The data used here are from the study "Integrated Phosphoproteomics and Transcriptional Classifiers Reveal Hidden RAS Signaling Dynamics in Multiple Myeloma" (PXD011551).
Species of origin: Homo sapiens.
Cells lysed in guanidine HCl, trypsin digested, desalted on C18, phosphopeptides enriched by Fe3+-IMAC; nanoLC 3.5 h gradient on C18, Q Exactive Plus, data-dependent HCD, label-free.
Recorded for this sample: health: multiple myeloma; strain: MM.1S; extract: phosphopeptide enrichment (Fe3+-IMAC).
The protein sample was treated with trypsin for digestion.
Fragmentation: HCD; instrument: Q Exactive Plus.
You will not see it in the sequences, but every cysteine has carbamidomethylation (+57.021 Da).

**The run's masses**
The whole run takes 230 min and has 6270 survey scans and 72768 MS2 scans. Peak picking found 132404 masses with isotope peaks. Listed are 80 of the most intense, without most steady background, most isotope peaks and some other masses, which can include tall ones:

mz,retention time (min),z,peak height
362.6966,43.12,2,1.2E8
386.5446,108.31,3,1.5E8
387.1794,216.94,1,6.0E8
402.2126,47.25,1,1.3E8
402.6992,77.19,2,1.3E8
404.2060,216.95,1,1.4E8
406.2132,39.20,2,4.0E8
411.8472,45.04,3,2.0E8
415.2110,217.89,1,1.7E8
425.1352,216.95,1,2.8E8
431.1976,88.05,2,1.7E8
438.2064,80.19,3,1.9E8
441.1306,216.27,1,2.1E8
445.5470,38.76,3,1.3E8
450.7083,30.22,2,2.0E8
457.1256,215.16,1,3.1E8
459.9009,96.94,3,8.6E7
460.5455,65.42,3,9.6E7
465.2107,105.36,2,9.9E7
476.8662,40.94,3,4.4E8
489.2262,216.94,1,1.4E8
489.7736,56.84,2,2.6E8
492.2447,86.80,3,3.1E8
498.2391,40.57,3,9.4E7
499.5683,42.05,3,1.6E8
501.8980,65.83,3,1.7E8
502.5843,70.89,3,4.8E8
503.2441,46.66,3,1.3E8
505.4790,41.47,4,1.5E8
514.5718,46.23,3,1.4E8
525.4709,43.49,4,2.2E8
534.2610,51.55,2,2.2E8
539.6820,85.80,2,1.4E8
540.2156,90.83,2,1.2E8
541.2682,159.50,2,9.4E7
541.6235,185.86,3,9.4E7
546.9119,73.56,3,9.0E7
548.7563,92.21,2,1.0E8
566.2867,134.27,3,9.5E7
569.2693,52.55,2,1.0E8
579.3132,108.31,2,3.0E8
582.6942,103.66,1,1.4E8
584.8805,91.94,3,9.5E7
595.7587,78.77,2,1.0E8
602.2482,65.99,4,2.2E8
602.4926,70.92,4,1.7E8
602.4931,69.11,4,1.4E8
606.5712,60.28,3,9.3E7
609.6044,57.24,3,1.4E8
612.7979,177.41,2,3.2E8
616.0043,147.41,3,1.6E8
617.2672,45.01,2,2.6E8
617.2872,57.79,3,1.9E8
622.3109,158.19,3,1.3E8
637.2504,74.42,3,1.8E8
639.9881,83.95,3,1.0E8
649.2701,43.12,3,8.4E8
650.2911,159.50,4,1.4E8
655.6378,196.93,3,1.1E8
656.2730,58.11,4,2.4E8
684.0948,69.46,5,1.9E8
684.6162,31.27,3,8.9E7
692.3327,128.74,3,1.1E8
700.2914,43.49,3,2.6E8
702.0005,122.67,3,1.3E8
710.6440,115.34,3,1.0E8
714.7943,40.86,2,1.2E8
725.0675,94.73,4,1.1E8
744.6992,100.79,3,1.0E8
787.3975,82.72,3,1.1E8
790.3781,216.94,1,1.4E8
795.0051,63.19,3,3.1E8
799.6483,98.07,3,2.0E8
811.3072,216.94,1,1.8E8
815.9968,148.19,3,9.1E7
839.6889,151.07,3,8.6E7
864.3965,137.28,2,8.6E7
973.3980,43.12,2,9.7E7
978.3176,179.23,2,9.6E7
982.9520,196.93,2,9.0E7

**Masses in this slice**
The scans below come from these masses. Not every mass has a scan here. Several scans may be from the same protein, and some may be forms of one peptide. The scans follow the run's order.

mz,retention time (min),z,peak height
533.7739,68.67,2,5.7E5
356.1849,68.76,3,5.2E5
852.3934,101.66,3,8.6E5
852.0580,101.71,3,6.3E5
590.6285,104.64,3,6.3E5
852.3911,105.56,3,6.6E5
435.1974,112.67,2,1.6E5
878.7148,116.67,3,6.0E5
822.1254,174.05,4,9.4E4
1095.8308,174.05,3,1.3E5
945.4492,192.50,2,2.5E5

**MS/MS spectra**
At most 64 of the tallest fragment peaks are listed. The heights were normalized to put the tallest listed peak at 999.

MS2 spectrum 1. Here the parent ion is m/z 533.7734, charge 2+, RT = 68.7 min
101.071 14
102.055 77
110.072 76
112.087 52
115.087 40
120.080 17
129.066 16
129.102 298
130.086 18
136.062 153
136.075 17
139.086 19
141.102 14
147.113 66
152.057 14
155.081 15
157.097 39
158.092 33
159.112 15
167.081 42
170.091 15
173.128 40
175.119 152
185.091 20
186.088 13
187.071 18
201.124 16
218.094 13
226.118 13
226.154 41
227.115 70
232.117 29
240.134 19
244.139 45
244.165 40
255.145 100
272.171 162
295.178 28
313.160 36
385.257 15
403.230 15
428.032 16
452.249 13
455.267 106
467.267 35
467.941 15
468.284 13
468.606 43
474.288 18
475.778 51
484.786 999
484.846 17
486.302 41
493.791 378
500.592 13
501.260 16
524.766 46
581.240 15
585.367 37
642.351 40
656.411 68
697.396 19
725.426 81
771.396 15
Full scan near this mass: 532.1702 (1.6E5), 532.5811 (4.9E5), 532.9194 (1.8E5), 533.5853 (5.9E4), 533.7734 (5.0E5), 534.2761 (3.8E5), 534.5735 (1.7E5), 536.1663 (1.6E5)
Assigned peaks:
* 175.119 = y(1) +R
* 272.171 = y(2) +P
* 385.257 = y(3) +L
* 486.302 = y(4) +T
* 585.367 = y(5) +V
* 656.411 = y(6) +A
* 244.139 = b(2) +SR
* 581.240 = b(5) +S[+79.9663]AV
* 158.092 = y(1)-NH3
* 255.145 = y(2)-NH3
* 468.284 = y(4)-H2O
* 725.426 = y(7)-H3PO4
* 227.115 = b(2)-NH3
* 313.160 = b(3)-H3PO4
* 697.396 = b(7)-H3PO4
* 484.786 = prec-H3PO4++
* 524.766 = prec-H2O++
* 173.128 = internal VT-CO
* 201.124 = internal VT
* 112.087 = imm R-NH3
Assignment: SRS[+79.9663]AVTLPR
Probability correct: 0.99
Next best: none close

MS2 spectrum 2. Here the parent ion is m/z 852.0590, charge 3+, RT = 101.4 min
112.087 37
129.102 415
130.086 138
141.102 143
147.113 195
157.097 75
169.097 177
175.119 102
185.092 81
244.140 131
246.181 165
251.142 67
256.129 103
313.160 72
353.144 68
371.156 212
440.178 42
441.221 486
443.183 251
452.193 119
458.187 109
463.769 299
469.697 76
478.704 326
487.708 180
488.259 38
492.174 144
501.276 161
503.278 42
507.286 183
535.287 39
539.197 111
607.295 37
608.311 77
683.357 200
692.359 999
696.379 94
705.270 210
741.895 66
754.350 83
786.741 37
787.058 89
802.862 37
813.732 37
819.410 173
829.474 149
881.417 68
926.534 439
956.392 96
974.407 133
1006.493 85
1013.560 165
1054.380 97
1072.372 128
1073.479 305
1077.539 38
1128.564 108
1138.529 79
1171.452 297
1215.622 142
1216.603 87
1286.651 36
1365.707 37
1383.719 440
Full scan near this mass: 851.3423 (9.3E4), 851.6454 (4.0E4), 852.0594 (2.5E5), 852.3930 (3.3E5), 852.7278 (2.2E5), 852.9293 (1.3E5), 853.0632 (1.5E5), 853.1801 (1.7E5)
Assigned peaks:
* 147.113 = y(1) +K
* 246.181 = y(2) +V
* 503.278 = y(4) +QE
* 829.474 = y(7) +PTK
* 926.534 = y(8) +P
* 463.769 = y(8)++
* 1013.560 = y(9) +S
* 507.286 = y(9)++
* 1215.622 = y(11) +SD
* 608.311 = y(11)++
* 1286.651 = y(12) +A
* 1383.719 = y(13) +P
* 692.359 = y(13)++
* 741.895 = y(14)++ +V
* 244.140 = b(2) +RS
* 539.197 = b(4) +S[+79.9663]Q
* 1072.372 = b(9)
* 1171.452 = b(10) +V
* 129.102 = y(1)-H2O
* 130.086 = y(1)-NH3
* 1365.707 = y(13)-H2O
* 683.357 = y(13)-H2O++
* 313.160 = b(3)-H3PO4
* 441.221 = b(4)-H3PO4
* 705.270 = b(6)-H3PO4
* 353.144 = b(6)-H3PO4++
* 452.193 = b(8)-H3PO4++
* 492.174 = b(8)-H2O++
* 974.407 = b(9)-H3PO4
* 1054.380 = b(9)-H2O
* 487.708 = b(9)-H3PO4++
* 1073.479 = b(10)-H3PO4
* 819.410 = prec-H3PO4+++
* 141.102 = internal PA-CO
* 157.097 = internal SP-CO
* 169.097 = internal PA
* 185.092 = internal SP
* 256.129 = internal PAS
* 371.156 = internal PASD
* 458.187 = internal PASDS
* 112.087 = imm R-NH3
Assignment: RSS[+79.9663]QPS[+79.9663]PTAVPASDSPPTKQEVK
Probability correct: 0.75
Next best: RS[+79.9663]SQPS[+79.9663]PTAVPASDSPPTKQEVK - 0.20
The fragments leave the site open.

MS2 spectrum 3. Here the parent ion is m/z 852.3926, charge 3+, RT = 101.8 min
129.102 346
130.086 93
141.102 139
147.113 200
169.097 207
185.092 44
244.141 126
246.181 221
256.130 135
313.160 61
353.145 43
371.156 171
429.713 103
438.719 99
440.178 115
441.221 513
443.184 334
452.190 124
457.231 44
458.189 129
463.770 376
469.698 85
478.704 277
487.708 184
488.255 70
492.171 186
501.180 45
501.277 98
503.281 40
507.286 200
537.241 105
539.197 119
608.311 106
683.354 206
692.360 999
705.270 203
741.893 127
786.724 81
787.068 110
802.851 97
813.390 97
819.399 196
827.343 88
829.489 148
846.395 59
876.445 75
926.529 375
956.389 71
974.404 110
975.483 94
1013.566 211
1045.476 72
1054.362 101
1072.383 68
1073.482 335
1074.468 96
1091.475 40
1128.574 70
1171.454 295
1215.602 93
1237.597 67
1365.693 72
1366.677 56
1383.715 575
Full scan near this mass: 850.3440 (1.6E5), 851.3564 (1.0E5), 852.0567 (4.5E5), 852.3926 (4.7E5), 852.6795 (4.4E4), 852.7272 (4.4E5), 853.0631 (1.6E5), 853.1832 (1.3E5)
Assigned peaks:
* 147.113 = y(1) +K
* 246.181 = y(2) +V
* 503.281 = y(4) +QE
* 829.489 = y(7) +PTK
* 926.529 = y(8) +P
* 463.770 = y(8)++
* 1013.566 = y(9) +S
* 507.286 = y(9)++
* 1128.574 = y(10) +D
* 1215.602 = y(11) +S
* 608.311 = y(11)++
* 1383.715 = y(13) +PA
* 692.360 = y(13)++
* 741.893 = y(14)++ +V
* 244.141 = b(2) +RS
* 539.197 = b(4) +S[+79.9663]Q
* 501.180 = b(8)++
* 1072.383 = b(9) +A
* 1171.454 = b(10) +V
* 129.102 = y(1)-H2O
* 130.086 = y(1)-NH3
* 1365.693 = y(13)-H2O
* 1366.677 = y(13)-NH3
* 683.354 = y(13)-H2O++
* 313.160 = b(3)-H3PO4
* 441.221 = b(4)-H3PO4
* 705.270 = b(6)-H3PO4
* 353.145 = b(6)-H3PO4++
* 452.190 = b(8)-H3PO4++
* 492.171 = b(8)-H2O++
* 974.404 = b(9)-H3PO4
* 1054.362 = b(9)-H2O
* 487.708 = b(9)-H3PO4++
* 1073.482 = b(10)-H3PO4
* 537.241 = b(10)-H3PO4++
* 819.399 = prec-H3PO4+++
* 846.395 = prec-NH3+++
* 141.102 = internal PA-CO
* 169.097 = internal PA
* 185.092 = internal SP
* 256.130 = internal PAS
* 371.156 = internal PASD
* 458.189 = internal PASDS
Assignment: RSS[+79.9663]QPS[+79.9663]PTAVPASDSPPTKQEVK as its M+1 isotope
Probability correct: 0.80
Next best: RS[+79.9663]SQPS[+79.9663]PTAVPASDSPPTKQEVK as its M+1 isotope - 0.15
The fragments leave the site open.

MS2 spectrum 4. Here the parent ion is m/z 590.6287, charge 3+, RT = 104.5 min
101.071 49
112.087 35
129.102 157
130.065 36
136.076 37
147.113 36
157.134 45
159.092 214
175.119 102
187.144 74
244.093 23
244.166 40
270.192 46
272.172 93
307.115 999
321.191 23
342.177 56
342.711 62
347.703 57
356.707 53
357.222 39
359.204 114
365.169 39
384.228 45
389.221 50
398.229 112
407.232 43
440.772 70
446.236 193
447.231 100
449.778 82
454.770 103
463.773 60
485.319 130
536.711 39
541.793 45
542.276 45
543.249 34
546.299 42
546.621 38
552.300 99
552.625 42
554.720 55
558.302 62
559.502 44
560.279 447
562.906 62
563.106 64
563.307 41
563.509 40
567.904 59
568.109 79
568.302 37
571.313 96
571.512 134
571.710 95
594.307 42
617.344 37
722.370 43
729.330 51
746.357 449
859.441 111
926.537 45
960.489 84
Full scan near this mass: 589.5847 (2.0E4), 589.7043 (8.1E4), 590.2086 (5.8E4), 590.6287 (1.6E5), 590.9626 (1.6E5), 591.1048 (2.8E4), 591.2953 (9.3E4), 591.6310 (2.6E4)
Assigned peaks:
* 175.119 = y(1) +R
* 359.204 = y(3) +PS
* 446.236 = y(4) +S
* 560.279 = y(5) +N
* 746.357 = y(6) +W
* 859.441 = y(7) +L
* 960.489 = y(8) +T
* 270.192 = b(2) +RL
* 357.222 = b(3) +S
* 485.319 = b(4) +K
* 342.177 = y(3)-NH3
* 543.249 = y(5)-NH3
* 729.330 = y(6)-NH3
* 365.169 = y(6)-NH3++
* 321.191 = b(6)-H3PO4++
* 356.707 = b(7)-H3PO4++
* 407.232 = b(8)-H3PO4++
* 926.537 = b(9)-H3PO4
* 463.773 = b(9)-H3PO4++
* 112.087 = imm R-NH3
* 159.092 = imm W
Assignment: RLSKS[+79.9663]SATLWNSPSR
Probability correct: 0.60
Next best: RLSKSS[+79.9663]ATLWNSPSR - 0.40
The fragments leave the site open.

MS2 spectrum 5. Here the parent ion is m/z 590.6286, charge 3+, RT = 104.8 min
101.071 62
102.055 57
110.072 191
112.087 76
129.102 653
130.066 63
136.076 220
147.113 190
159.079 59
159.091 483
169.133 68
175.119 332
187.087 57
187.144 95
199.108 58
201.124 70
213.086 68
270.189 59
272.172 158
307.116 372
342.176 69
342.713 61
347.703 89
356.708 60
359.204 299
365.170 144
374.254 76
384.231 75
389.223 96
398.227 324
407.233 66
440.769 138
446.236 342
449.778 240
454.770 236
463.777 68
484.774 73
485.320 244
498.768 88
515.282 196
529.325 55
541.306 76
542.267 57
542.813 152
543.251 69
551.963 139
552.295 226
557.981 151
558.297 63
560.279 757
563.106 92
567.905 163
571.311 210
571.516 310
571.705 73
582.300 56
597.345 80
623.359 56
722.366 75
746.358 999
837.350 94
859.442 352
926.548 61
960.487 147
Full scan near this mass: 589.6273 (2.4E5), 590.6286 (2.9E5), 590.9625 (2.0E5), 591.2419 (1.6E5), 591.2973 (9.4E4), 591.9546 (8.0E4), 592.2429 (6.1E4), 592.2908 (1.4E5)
Assigned peaks:
* 175.119 = y(1) +R
* 359.204 = y(3) +PS
* 446.236 = y(4) +S
* 560.279 = y(5) +N
* 746.358 = y(6) +W
* 859.442 = y(7) +L
* 960.487 = y(8) +T
* 270.189 = b(2) +RL
* 485.320 = b(4) +SK
* 342.176 = y(3)-NH3
* 542.267 = y(5)-H2O
* 543.251 = y(5)-NH3
* 365.170 = y(6)-NH3++
* 356.708 = b(7)-H3PO4++
* 407.233 = b(8)-H3PO4++
* 926.548 = b(9)-H3PO4
* 463.777 = b(9)-H3PO4++
* 201.124 = internal LS
* 112.087 = imm R-NH3
* 159.091 = imm W
Assignment: RLSKS[+79.9663]SATLWNSPSR
Probability correct: 0.65
Next best: RLSKSS[+79.9663]ATLWNSPSR - 0.30
The fragments leave the site open.

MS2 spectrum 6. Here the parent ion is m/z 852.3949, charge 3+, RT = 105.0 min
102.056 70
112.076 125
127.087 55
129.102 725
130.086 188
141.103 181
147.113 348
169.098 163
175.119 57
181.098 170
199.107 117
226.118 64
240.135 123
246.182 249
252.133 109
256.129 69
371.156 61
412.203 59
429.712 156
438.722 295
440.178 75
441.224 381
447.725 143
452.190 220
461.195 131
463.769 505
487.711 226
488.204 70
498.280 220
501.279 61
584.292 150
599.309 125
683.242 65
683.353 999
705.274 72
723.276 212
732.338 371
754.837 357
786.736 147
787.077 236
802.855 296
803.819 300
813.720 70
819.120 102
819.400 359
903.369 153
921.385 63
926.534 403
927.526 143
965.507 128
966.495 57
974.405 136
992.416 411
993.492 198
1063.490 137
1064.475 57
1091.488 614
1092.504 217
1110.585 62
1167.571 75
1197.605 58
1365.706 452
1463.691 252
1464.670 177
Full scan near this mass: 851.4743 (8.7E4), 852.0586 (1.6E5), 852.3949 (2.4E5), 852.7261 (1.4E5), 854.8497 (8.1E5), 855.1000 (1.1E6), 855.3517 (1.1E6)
Assigned peaks:
* 147.113 = y(1) +K
* 246.182 = y(2) +V
* 926.534 = y(8)
* 463.769 = y(8)++
* 1463.691 = y(13)
* 732.338 = y(13)++
* 723.276 = b(6)
* 921.385 = b(8) +PT
* 461.195 = b(8)++
* 992.416 = b(9) +A
* 1091.488 = b(10) +V
* 129.102 = y(1)-H2O
* 130.086 = y(1)-NH3
* 498.280 = y(9)-H3PO4++
* 1110.585 = y(10)-H3PO4
* 1197.605 = y(11)-H3PO4
* 599.309 = y(11)-H3PO4++
* 1365.706 = y(13)-H3PO4
* 683.353 = y(13)-H3PO4++
* 441.224 = b(4)-H3PO4
* 705.274 = b(6)-H2O
* 903.369 = b(8)-H2O
* 412.203 = b(8)-H3PO4++
* 452.190 = b(8)-H2O++
* 974.405 = b(9)-H2O
* 447.725 = b(9)-H3PO4++
* 487.711 = b(9)-H2O++
* 488.204 = b(9)-NH3++
* 1063.490 = a(10)
* 819.400 = prec-H3PO4+++
* 141.103 = internal PA-CO
* 169.098 = internal PA
* 181.098 = internal PT-H2O
* 199.107 = internal PT
* 226.118 = internal QP
* 256.129 = internal PAS
* 371.156 = internal PASD
* 102.056 = imm E
Assignment: RSS[+79.9663]QPSPTAVPASDS[+79.9663]PPTKQEVK as its M+1 isotope
Probability correct: 0.60
Next best: RS[+79.9663]SQPSPTAVPASDS[+79.9663]PPTKQEVK as its M+1 isotope - 0.35
The fragments leave the site open.

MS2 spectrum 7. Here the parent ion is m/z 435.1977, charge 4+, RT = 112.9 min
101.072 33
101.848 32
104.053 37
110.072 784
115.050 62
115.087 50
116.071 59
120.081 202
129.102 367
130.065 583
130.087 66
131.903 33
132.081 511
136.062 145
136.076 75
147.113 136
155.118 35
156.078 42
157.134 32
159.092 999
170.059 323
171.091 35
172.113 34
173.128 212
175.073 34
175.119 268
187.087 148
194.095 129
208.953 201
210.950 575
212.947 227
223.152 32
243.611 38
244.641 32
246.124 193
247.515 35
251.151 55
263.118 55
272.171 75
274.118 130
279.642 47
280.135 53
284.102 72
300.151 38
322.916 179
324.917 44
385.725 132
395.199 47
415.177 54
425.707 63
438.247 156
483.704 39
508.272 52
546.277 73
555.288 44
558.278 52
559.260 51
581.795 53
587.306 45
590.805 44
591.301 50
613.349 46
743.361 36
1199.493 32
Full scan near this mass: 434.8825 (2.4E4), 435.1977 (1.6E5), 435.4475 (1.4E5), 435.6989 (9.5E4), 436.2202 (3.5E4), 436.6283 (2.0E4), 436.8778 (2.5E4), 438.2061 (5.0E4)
Assigned peaks:
* 147.113 = y(1) +K
* 438.247 = y(4) +PGH
* 415.177 = y(7)++ +HSS[+79.9663]
* 483.704 = y(8)++ +H
* 274.118 = b(2) +WS
* 129.102 = y(1)-H2O
* 130.087 = y(1)-NH3
* 555.288 = y(11)-H3PO4++
* 590.805 = y(12)-H3PO4++
* 246.124 = a(2)
* 110.072 = imm H
* 159.092 = imm W
Assignment: WSWAGALHHSS[+79.9663]PGHK
Probability correct: 0.75
Next best: WSWAGALHHS[+79.9663]SPGHK - 0.25
The fragments leave the site open.

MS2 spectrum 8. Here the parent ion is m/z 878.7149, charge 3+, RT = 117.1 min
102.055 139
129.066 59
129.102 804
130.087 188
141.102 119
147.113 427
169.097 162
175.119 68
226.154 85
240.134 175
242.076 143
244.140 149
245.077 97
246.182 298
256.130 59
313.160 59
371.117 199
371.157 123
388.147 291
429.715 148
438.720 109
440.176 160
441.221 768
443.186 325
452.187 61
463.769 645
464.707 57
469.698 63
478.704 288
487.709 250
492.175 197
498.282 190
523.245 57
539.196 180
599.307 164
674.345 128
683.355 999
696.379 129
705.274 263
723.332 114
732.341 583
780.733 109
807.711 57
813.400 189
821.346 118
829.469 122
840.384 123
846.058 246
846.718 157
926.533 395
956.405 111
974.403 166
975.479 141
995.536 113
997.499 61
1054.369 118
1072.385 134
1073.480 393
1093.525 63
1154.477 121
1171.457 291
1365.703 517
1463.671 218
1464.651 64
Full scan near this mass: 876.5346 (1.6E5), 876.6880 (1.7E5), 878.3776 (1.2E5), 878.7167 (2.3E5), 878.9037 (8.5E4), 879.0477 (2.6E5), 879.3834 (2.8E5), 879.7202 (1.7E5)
Assigned peaks:
* 147.113 = y(1) +K
* 246.182 = y(2) +V
* 829.469 = y(7)
* 926.533 = y(8) +P
* 463.769 = y(8)++
* 1093.525 = y(9) +S[+79.9663]
* 1463.671 = y(13)
* 732.341 = y(13)++
* 244.140 = b(2) +RS
* 539.196 = b(4) +S[+79.9663]Q
* 1072.385 = b(9)
* 1171.457 = b(10) +V
* 129.102 = y(1)-H2O
* 130.087 = y(1)-NH3
* 995.536 = y(9)-H3PO4
* 498.282 = y(9)-H3PO4++
* 599.307 = y(11)-H3PO4++
* 1365.703 = y(13)-H3PO4
* 683.355 = y(13)-H3PO4++
* 723.332 = y(13)-H2O++
* 313.160 = b(3)-H3PO4
* 441.221 = b(4)-H3PO4
* 705.274 = b(6)-H3PO4
* 452.187 = b(8)-H3PO4++
* 492.175 = b(8)-H2O++
* 974.403 = b(9)-H3PO4
* 1054.369 = b(9)-H2O
* 487.709 = b(9)-H3PO4++
* 1073.480 = b(10)-H3PO4
* 846.058 = prec-H3PO4+++
* 141.102 = internal PA-CO
* 169.097 = internal PA
* 256.130 = internal PAS
* 371.157 = internal PASD
* 102.055 = imm E
Assignment: RSS[+79.9663]QPS[+79.9663]PTAVPASDS[+79.9663]PPTKQEVK
Probability correct: 0.80
Next best: RS[+79.9663]SQPS[+79.9663]PTAVPASDS[+79.9663]PPTKQEVK - 0.15
The fragments leave the site open.

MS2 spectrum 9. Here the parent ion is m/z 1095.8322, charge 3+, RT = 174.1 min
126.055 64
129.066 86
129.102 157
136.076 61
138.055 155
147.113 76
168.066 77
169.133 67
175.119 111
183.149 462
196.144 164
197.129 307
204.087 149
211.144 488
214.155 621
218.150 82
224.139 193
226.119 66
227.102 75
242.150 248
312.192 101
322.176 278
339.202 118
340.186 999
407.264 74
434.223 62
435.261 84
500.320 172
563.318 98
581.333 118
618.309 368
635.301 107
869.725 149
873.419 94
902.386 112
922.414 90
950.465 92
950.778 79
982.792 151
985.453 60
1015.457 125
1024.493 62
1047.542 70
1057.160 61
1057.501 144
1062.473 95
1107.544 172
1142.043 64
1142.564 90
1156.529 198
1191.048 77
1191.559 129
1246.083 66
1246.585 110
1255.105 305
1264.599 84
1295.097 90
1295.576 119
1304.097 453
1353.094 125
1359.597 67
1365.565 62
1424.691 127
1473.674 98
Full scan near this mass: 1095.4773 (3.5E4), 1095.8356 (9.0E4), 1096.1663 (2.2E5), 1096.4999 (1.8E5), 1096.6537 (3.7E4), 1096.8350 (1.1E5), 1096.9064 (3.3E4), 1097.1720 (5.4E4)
Assigned peaks:
* 147.113 = y(1) +K
* 218.150 = y(2) +A
* 434.223 = y(4) +SE
* 618.309 = y(6) +PS
* 1365.565 = y(12)
* 922.414 = y(17)++
* 1156.529 = y(22)++
* 242.150 = b(2) +QL
* 339.202 = b(3) +P
* 581.333 = b(5) +LE
* 129.102 = y(1)-H2O
* 873.419 = y(17)-H3PO4++
* 1107.544 = y(22)-H3PO4++
* 1191.048 = y(23)-H3PO4++
* 1304.097 = y(25)-H3PO4++
* 1473.674 = y(28)-H3PO4++
* 224.139 = b(2)-H2O
* 322.176 = b(3)-NH3
* 435.261 = b(4)-NH3
* 563.318 = b(5)-H2O
* 214.155 = a(2)
* 340.186 = internal PLE
* 1191.559 = y(23)-H3PO4++ iso1
Assignment: QLPLEPES[+79.9663]PSGQVGPRPAPPQEES[+79.9663]PSSEAK
Probability correct: 0.90
Next best: none close

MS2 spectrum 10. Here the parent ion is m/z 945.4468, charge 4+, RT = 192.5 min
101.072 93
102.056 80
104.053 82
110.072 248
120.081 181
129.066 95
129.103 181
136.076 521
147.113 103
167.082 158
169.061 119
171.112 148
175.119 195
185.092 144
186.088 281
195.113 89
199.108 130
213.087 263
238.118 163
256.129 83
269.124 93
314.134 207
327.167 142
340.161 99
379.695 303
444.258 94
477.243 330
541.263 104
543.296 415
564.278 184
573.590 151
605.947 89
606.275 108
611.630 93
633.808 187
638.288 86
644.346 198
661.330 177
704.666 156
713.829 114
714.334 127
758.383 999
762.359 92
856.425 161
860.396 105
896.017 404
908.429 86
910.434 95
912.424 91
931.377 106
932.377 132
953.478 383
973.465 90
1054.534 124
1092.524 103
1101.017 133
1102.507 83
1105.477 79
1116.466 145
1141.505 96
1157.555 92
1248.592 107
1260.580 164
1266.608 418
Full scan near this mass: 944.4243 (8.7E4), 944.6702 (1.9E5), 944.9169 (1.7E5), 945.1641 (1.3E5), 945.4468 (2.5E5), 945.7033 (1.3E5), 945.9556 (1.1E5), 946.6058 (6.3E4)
Assigned peaks:
* 147.113 = y(1) +K
* 543.296 = y(5)
* 644.346 = y(6) +T
* 856.425 = y(8) +PD
* 953.478 = y(9) +P
* 477.243 = y(9)++
* 1054.534 = y(10) +T
* 1266.608 = y(12) +PD
* 633.808 = y(12)++
* 199.108 = b(2) +TP
* 1260.580 = b(12)
* 129.103 = y(1)-H2O
* 1248.592 = y(12)-H2O
* 661.330 = b(6)-NH3
* 758.383 = b(7)-NH3
* 379.695 = b(7)-NH3++
* 564.278 = b(11)-H2O++
* 713.829 = b(14)-H3PO4++
* 762.359 = b(15)-H3PO4++
* 1101.017 = b(22)-H3PO4++
* 1141.505 = b(22)-NH3++
* 1157.555 = b(23)-H3PO4++
* 171.112 = a(2)
* 167.082 = internal PS-H2O
* 185.092 = internal PS
* 195.113 = internal PP
* 213.087 = internal DP
* 314.134 = internal SPE
* 102.056 = imm E
* 104.053 = imm M
* 714.334 = b(14)-H3PO4++ iso1
Assignment: TPPEPRPSPEGDPS[+79.9663]PPPPPMSALVPDTPPDTPPAMK as its M+2 isotope
Probability correct: 0.65
Next best: TPPEPRPS[+79.9663]PEGDPSPPPPPMSALVPDTPPDTPPAMK as its M+2 isotope - 0.25
The fragments leave the site open.

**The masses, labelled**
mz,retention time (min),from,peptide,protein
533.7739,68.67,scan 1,SRS[+79.9663]AVTLPR,MAP7D1
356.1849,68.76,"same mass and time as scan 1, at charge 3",SRS[+79.9663]AVTLPR,MAP7D1
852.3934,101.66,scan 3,RSS[+79.9663]QPS[+79.9663]PTAVPASDSPPTKQEVK as its M+1 isotope (site uncertain),MAP7D1
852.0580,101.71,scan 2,RSS[+79.9663]QPS[+79.9663]PTAVPASDSPPTKQEVK (site uncertain),MAP7D1
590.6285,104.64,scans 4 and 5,RLSKS[+79.9663]SATLWNSPSR (site uncertain),MAP7D1
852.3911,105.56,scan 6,RSS[+79.9663]QPSPTAVPASDS[+79.9663]PPTKQEVK as its M+1 isotope (site uncertain),MAP7D1
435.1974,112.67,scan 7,WSWAGALHHSS[+79.9663]PGHK (site uncertain),MAP7D1
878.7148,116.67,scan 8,RSS[+79.9663]QPS[+79.9663]PTAVPASDS[+79.9663]PPTKQEVK (site uncertain),MAP7D1
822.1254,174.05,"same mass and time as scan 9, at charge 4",QLPLEPES[+79.9663]PSGQVGPRPAPPQEES[+79.9663]PSSEAK,MAP7D1
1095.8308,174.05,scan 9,QLPLEPES[+79.9663]PSGQVGPRPAPPQEES[+79.9663]PSSEAK,MAP7D1
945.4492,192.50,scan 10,TPPEPRPSPEGDPS[+79.9663]PPPPPMSALVPDTPPDTPPAMK as its M+2 isotope (site uncertain),MAP7D1

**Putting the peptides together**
- Scans 1, 2, 3, 4, 5, 6, 7, 8, 9 and 10: 6 peptides of MAP7 domain-containing protein 1 (MAP7D1, Q3KQU3). These scans cover residues 21-56, 63-92, 111-133, 231-245, 269-283 and 311-319 of its 841 residues.